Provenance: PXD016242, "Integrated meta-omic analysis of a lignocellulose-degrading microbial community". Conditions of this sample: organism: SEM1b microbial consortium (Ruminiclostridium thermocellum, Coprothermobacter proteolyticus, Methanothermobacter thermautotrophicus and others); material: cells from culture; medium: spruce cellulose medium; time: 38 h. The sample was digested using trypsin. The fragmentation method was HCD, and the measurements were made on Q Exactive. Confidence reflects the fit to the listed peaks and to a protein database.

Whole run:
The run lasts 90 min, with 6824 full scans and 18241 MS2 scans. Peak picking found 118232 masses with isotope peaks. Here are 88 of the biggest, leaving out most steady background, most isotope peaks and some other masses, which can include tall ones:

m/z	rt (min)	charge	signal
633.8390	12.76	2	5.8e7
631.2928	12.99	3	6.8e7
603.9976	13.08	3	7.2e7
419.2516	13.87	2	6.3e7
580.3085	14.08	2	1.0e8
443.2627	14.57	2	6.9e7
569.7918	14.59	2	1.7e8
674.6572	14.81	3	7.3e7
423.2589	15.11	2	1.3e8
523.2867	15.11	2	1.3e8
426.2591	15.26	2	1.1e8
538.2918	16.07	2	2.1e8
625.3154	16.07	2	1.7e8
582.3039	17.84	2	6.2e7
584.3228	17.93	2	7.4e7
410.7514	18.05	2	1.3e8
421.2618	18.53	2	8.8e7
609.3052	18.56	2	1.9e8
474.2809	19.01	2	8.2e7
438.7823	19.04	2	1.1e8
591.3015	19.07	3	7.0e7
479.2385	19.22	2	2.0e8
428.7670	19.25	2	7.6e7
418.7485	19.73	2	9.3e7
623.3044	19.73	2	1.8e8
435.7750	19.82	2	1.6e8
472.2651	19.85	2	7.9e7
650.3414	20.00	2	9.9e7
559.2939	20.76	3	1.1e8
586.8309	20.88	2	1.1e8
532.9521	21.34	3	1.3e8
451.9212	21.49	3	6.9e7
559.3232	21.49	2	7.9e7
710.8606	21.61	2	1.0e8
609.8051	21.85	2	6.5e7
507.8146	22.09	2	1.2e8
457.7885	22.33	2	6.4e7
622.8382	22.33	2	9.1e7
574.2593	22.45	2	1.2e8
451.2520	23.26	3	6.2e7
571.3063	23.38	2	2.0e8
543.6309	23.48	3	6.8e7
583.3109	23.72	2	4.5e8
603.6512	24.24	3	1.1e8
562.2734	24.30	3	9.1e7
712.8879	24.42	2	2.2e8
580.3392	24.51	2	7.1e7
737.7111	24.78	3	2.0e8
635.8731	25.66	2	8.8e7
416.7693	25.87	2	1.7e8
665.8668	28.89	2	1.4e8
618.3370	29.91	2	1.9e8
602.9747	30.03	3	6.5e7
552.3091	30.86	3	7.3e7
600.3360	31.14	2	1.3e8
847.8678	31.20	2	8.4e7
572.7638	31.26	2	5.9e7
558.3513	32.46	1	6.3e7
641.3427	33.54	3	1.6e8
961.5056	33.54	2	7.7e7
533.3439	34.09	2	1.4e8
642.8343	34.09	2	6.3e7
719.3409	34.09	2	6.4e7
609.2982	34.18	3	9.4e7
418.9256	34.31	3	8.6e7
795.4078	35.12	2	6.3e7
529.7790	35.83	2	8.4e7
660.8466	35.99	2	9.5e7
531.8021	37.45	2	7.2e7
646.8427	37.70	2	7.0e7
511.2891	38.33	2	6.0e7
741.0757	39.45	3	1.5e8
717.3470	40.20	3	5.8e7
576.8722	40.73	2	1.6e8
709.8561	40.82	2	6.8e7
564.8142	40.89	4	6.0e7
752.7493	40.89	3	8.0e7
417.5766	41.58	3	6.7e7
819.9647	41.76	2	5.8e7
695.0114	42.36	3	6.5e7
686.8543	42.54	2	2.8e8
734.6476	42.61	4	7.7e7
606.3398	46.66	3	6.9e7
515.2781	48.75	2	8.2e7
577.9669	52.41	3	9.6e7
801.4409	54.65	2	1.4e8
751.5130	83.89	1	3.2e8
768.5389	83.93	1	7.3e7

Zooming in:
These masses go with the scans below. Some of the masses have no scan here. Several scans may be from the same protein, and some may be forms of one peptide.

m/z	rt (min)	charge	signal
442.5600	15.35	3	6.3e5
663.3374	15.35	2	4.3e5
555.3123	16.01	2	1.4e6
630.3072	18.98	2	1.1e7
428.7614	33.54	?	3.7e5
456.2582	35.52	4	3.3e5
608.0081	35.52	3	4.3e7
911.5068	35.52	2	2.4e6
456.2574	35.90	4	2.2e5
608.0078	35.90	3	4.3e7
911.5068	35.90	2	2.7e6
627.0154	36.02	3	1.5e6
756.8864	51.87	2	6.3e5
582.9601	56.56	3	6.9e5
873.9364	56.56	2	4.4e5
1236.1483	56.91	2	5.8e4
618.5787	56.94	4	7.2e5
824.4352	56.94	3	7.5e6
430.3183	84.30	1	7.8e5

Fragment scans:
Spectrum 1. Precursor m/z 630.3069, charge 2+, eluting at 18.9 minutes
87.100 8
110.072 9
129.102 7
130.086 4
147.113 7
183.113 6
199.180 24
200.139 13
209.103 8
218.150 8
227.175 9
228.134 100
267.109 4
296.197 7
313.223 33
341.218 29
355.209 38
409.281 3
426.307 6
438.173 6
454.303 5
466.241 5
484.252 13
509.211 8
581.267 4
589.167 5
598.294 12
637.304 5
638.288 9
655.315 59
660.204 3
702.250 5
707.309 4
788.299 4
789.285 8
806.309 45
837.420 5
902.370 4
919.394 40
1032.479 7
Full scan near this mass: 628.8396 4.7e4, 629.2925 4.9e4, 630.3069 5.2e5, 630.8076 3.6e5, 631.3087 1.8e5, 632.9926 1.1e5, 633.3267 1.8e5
Best hit: GGLILC(triox)GNEHAK (prob. 90%)
Peak annotations: 147.11 y1 | 218.15 y2 | 355.21 y3 | 484.25 y4 | 598.29 y5 | 655.32 y6 | 806.31 y7 | 919.39 y8 | 1032.48 y9 | 228.13 b3 | 341.22 b4 | 454.30 b5 | 129.10 y1-18 | 130.09 y1-17 | 466.24 y4-18 | 581.27 y5-17 | 637.30 y6-18 | 638.29 y6-17 | 788.30 y7-18 | 789.29 y7-17 | 902.37 y8-17 | 200.14 a3 | 313.22 a4 | 426.31 a5 | 199.18 internal-LI-28 | 209.10 internal-HA | 227.18 internal-LI | 267.11 internal-EH | 438.17 internal-GNEH | 110.07 imm(H)

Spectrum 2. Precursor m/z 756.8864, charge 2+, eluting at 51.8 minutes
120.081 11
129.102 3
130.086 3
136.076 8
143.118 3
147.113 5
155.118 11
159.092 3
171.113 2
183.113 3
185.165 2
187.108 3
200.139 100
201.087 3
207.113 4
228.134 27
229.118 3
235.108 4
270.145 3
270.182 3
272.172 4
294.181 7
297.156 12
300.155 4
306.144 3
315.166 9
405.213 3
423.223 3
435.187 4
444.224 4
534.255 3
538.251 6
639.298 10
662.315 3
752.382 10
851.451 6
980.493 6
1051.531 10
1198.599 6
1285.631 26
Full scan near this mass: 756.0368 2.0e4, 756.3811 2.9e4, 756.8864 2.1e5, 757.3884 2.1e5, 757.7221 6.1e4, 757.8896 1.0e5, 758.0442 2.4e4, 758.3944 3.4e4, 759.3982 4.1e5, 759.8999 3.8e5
Best hit: (cam)-AVSFAEVLTDEFK (prob. 70%)
Peak annotations: 147.11 y1 | 294.18 y2 | 423.22 y3 | 538.25 y4 | 639.30 y5 | 752.38 y6 | 851.45 y7 | 980.49 y8 | 1051.53 y9 | 1198.60 y10 | 1285.63 y11 | 228.13 b2 | 315.17 b3 | 662.32 b6 | 129.10 y1-18 | 130.09 y1-17 | 405.21 y3-18 | 297.16 b3-18 | 444.22 b4-18 | 200.14 a2 | 187.11 internal-VS | 201.09 internal-AE | 207.11 internal-SF-28 | 229.12 internal-EV | 235.11 internal-SF | 300.16 internal-AEV | 306.14 internal-SFA | 435.19 internal-SFAE | 120.08 imm(F)

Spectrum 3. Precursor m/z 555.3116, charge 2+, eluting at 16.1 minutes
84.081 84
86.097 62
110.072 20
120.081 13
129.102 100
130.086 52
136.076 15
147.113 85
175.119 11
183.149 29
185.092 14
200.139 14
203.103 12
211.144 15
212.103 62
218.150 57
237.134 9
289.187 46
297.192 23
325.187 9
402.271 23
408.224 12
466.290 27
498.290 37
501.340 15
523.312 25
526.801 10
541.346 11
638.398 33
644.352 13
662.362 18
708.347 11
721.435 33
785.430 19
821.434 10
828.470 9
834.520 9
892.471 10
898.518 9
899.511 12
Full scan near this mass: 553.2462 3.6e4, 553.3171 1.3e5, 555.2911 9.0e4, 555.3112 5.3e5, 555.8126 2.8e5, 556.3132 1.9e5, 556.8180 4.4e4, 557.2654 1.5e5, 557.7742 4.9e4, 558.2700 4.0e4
Best hit: GGPLM(ox)HVIAAK (prob. 99%)
Peak annotations: 147.11 y1 | 218.15 y2 | 289.19 y3 | 402.27 y4 | 501.34 y5 | 638.40 y6 | 785.43 y7 | 898.52 y8 | 498.29 y9^2+ | 526.80 y10^2+ | 212.10 b3 | 325.19 b4 | 708.35 b7 | 821.43 b8 | 892.47 b9 | 129.10 y1-18 | 130.09 y1-17 | 200.14 y2-18 | 721.44 y7-64 | 834.52 y8-64 | 466.29 y9-64^2+ | 408.22 b5-64 | 644.35 b7-64 | 828.47 b9-64 | 899.51 b10-64 | 297.19 a4 | 523.31 precursor-64^2+ | 183.15 internal-PL-28 | 211.14 internal-PL | 237.13 internal-HV | 84.08 imm(K-17) | 86.10 imm(L/I) | 110.07 imm(H)

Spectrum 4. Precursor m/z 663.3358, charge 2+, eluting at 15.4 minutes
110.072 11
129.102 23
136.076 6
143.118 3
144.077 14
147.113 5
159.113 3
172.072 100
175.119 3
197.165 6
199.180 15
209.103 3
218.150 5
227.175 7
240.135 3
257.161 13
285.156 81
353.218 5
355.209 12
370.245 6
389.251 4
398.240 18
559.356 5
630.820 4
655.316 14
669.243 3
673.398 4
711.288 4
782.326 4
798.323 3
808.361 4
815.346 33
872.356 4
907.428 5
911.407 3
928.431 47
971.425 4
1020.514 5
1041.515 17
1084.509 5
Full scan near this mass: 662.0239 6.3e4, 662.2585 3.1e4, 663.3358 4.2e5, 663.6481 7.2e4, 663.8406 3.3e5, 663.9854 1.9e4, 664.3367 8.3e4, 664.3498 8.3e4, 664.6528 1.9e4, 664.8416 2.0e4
Compared with scan 1, the neutral mass is about 66.06 Da heavier. Recurring here: that scan's y1, y2, y3 and y6.
Best hit: (cam)-GGLILC(cam)GNEHAK (prob. 75%)
Peak annotations: 147.11 y1 | 218.15 y2 | 355.21 y3 | 655.32 y6 | 815.35 y7 | 928.43 y8 | 1041.52 y9 | 172.07 b2 | 285.16 b3 | 398.24 b4 | 129.10 y1-18 | 798.32 y7-17 | 911.41 y8-17 | 144.08 a2 | 257.16 a3 | 370.25 a4 | 199.18 internal-LI-28 | 209.10 internal-HA | 227.18 internal-LI | 110.07 imm(H)

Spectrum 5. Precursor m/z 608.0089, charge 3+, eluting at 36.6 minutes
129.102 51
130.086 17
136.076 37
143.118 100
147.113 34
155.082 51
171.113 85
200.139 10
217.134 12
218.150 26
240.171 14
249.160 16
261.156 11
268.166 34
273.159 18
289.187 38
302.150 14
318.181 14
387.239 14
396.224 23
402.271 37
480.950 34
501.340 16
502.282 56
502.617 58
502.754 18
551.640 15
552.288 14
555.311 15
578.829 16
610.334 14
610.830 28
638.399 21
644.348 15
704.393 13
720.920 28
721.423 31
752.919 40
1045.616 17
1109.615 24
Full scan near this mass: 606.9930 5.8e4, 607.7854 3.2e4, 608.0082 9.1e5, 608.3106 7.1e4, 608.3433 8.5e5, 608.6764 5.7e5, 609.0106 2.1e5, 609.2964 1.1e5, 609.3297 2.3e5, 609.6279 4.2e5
Against scan 3, this peptide measures about 712.40 Da heavier. The peaks in common include scan 3's y1, y2, y3, y4, y5 and y6.
Best hit: AVFPGIQGGPLM(ox)HVIAAK (prob. 99%)
Peak annotations: 147.11 y1 | 218.15 y2 | 289.19 y3 | 402.27 y4 | 501.34 y5 | 638.40 y6 | 1109.62 y11 | 555.31 y11^2+ | 704.39 y14^2+ | 752.92 y15^2+ | 502.28 y15^3+ | 171.11 b2 | 318.18 b3 | 129.10 y1-18 | 130.09 y1-17 | 200.14 y2-18 | 1045.62 y11-64 | 610.83 y12-17^2+ | 720.92 y15-64^2+ | 143.12 a2 | 155.08 internal-PG | 268.17 internal-PGI | 302.15 internal-FPG | 396.22 internal-PGIQ | 502.62 y15^3+ iso1 | 721.42 y15-64^2+ iso1

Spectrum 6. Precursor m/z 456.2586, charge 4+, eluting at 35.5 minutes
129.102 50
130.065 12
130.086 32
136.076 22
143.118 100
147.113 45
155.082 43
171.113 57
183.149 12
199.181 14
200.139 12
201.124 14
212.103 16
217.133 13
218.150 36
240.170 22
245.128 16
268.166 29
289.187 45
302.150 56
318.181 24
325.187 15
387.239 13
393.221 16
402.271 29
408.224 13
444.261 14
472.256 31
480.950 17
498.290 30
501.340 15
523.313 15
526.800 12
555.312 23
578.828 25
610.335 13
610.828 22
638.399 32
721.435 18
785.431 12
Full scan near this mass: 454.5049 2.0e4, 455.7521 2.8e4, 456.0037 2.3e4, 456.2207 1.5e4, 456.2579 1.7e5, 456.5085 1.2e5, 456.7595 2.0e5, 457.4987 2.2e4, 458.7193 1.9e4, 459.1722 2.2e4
Same neutral mass as scan 5, at another charge. Recurring here: scan 5's b3, y1, y2, y3, y4, y5, y6 and y11^2+.
Best hit: AVFPGIQGGPLM(ox)HVIAAK (prob. 99%)
Peak annotations: 147.11 y1 | 218.15 y2 | 289.19 y3 | 402.27 y4 | 501.34 y5 | 638.40 y6 | 785.43 y7 | 393.22 y7^2+ | 498.29 y9^2+ | 526.80 y10^2+ | 555.31 y11^2+ | 171.11 b2 | 318.18 b3 | 472.26 b5 | 129.10 y1-18 | 130.09 y1-17 | 200.14 y2-18 | 201.12 y2-17 | 721.44 y7-64 | 523.31 y11-64^2+ | 610.83 y12-17^2+ | 143.12 a2 | 444.26 a5 | 155.08 internal-PG | 212.10 internal-GGP | 217.13 internal-FP-28 | 245.13 internal-FP | 268.17 internal-PGI | 302.15 internal-FPG | 325.19 internal-GGPL

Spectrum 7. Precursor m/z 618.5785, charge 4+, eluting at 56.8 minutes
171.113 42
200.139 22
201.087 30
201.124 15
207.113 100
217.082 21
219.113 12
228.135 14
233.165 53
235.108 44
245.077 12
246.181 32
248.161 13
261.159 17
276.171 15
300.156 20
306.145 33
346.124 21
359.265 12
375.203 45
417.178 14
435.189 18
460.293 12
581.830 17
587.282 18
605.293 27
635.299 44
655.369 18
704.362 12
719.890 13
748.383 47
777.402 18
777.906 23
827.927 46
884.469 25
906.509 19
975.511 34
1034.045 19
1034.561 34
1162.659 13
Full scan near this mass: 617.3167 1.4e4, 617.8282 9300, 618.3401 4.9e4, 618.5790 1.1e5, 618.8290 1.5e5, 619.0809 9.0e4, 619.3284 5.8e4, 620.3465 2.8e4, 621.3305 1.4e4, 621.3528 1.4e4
Best hit: AVSFAEVLTDEFKQYQQQIVK (prob. 99%)
Peak annotations: 246.18 y2 | 359.27 y3 | 906.51 y7 | 1034.56 y8 | 1162.66 y9 | 581.83 y9^2+ | 655.37 y10^2+ | 719.89 y11^2+ | 777.40 y12^2+ | 827.93 y13^2+ | 884.47 y14^2+ | 1034.05 y17^2+ | 171.11 b2 | 605.29 b6 | 704.36 b7 | 587.28 b6-18 | 300.16 internal-AEV | 306.15 internal-SFA | 346.12 internal-TDE | 435.19 internal-SFAE | 777.91 y12^2+ iso1

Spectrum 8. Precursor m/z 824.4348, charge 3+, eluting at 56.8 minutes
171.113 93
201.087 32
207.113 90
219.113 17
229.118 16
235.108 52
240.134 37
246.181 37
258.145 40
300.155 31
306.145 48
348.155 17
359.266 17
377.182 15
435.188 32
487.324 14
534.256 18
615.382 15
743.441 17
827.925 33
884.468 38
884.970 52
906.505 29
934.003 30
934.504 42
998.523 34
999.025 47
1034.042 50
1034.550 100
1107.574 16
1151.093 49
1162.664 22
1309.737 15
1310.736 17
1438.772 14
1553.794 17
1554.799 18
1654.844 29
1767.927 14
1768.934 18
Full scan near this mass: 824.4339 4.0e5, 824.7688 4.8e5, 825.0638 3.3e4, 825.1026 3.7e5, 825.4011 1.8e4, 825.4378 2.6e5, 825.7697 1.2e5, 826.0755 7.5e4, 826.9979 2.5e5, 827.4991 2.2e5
Same neutral mass as scan 7, at another charge and at about the same time. Recurring here: scan 7's b2, y2, y3, y7, y9, y13^2+, y14^2+ and y17^2+.
Best hit: AVSFAEVLTDEFKQYQQQIVK (prob. 99%)
Peak annotations: 246.18 y2 | 359.27 y3 | 487.32 y4 | 615.38 y5 | 743.44 y6 | 906.51 y7 | 1162.66 y9 | 1309.74 y10 | 1438.77 y11 | 1553.79 y12 | 1654.84 y13 | 827.93 y13^2+ | 1767.93 y14 | 884.47 y14^2+ | 934.00 y15^2+ | 998.52 y16^2+ | 1034.04 y17^2+ | 1107.57 y18^2+ | 1151.09 y19^2+ | 171.11 b2 | 258.15 b3 | 240.13 b3-18 | 201.09 internal-AE | 207.11 internal-SF-28 | 219.11 internal-FA | 229.12 internal-EV | 235.11 internal-SF | 300.16 internal-AEV | 306.15 internal-SFA | 348.16 internal-FAE | 435.19 internal-SFAE | 884.97 y14^2+ iso1 | 934.50 y15^2+ iso1 | 999.03 y16^2+ iso1 | 1034.55 y17^2+ iso1 | 1310.74 y10 iso1 | 1554.80 y12 iso1 | 1768.93 y14 iso1

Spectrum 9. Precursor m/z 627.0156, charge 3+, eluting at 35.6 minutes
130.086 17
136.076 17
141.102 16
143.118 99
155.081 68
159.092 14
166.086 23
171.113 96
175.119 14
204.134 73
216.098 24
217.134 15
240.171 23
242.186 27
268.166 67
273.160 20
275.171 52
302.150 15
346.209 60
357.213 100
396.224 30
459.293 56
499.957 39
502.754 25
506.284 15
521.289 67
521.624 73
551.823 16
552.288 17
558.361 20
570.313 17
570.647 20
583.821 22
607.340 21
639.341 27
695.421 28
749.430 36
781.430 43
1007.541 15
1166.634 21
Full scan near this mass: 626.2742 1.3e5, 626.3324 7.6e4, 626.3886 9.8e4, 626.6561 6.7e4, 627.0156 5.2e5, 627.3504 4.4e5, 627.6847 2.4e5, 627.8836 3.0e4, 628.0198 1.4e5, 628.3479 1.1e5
Best hit: no peptide assigned

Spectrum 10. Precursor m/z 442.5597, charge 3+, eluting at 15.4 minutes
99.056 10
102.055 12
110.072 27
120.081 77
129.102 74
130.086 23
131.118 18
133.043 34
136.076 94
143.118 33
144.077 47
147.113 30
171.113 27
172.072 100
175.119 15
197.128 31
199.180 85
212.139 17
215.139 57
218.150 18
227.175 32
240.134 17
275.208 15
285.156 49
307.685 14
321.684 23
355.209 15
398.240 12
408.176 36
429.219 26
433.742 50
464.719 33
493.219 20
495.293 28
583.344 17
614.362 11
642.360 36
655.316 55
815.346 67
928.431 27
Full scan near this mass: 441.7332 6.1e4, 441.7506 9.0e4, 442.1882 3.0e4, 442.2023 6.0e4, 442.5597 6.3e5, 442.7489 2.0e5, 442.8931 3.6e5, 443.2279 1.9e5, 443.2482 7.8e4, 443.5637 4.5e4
Compared with scan 1, the neutral mass is about 66.06 Da heavier. Shared peaks include that scan's y1, y2, y3 and y6.
Best hit: (cam)-GGLILC(cam)GNEHAK (prob. 70%)
Peak annotations: 147.11 y1 | 218.15 y2 | 355.21 y3 | 655.32 y6 | 815.35 y7 | 408.18 y7^2+ | 928.43 y8 | 464.72 y8^2+ | 172.07 b2 | 285.16 b3 | 398.24 b4 | 129.10 y1-18 | 130.09 y1-17 | 144.08 a2 | 102.06 imm(E) | 110.07 imm(H) | 133.04 imm(C(cam))

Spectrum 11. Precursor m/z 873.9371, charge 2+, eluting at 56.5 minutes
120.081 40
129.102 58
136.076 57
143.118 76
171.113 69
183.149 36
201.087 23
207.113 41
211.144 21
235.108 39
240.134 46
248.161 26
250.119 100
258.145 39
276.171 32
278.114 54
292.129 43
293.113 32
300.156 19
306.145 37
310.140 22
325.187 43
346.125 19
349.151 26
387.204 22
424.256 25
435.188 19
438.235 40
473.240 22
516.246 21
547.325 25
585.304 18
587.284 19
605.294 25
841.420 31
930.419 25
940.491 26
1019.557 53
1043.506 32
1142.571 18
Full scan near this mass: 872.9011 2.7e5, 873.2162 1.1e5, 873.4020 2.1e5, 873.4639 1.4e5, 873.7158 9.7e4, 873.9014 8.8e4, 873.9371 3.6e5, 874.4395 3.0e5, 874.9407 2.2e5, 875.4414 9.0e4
Relative to scan 8, this peptide measures about 724.42 Da lighter. The peaks in common include scan 8's b2 and b3. Shifted by that mass: scan 8's y9 to 438.24 (y3 here), y10 to 585.30 (y4 here), y13 to 930.42 (y7 here), y14 to 1043.51 (y8 here).
Best hit: AVSFAEVLTDEFKQY (prob. 99%)
Peak annotations: 310.14 y2 | 438.24 y3 | 585.30 y4 | 930.42 y7 | 1043.51 y8 | 1142.57 y9 | 171.11 b2 | 258.15 b3 | 605.29 b6 | 292.13 y2-18 | 293.11 y2-17 | 240.13 b3-18 | 387.20 b4-18 | 587.28 b6-18 | 143.12 a2 | 201.09 internal-AE | 207.11 internal-SF-28 | 235.11 internal-SF | 276.17 internal-FK | 300.16 internal-AEV | 306.15 internal-SFA | 346.13 internal-TDE | 435.19 internal-SFAE | 120.08 imm(F) | 136.08 imm(Y)

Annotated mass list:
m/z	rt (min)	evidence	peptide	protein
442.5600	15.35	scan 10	(cam)-GGLILC(cam)GNEHAK (uncertain)	glyA, if the peptide is right
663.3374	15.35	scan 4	(cam)-GGLILC(cam)GNEHAK (uncertain)	glyA, if the peptide is right
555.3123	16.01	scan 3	GGPLM(ox)HVIAAK	glyA
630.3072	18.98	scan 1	GGLILC(triox)GNEHAK	glyA
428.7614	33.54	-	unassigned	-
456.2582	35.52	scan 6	AVFPGIQGGPLM(ox)HVIAAK	glyA
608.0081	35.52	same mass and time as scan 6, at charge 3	AVFPGIQGGPLM(ox)HVIAAK	glyA
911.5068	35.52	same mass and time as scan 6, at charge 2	AVFPGIQGGPLM(ox)HVIAAK	glyA
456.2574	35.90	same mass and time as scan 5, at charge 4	AVFPGIQGGPLM(ox)HVIAAK	glyA
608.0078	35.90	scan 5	AVFPGIQGGPLM(ox)HVIAAK	glyA
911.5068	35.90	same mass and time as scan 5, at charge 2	AVFPGIQGGPLM(ox)HVIAAK	glyA
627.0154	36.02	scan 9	unassigned	-
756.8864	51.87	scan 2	(cam)-AVSFAEVLTDEFK (uncertain)	glyA, if the peptide is right
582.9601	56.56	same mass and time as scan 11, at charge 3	AVSFAEVLTDEFKQY	glyA
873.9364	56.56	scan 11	AVSFAEVLTDEFKQY	glyA
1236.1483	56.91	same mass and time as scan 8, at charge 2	AVSFAEVLTDEFKQYQQQIVK	glyA
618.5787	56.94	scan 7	AVSFAEVLTDEFKQYQQQIVK	glyA
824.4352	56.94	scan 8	AVSFAEVLTDEFKQYQQQIVK	glyA
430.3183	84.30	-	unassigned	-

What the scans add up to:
- Scans 1, 3, 5, 6, 7, 8 and 11: 5 peptides of Serine hydroxymethyltransferase (glyA, A3DEB1, Acetivibrio thermocellus). These scans cover residues 236-247 and 252-290 of its 412 residues. Scans 2, 4 and 10 may belong here too.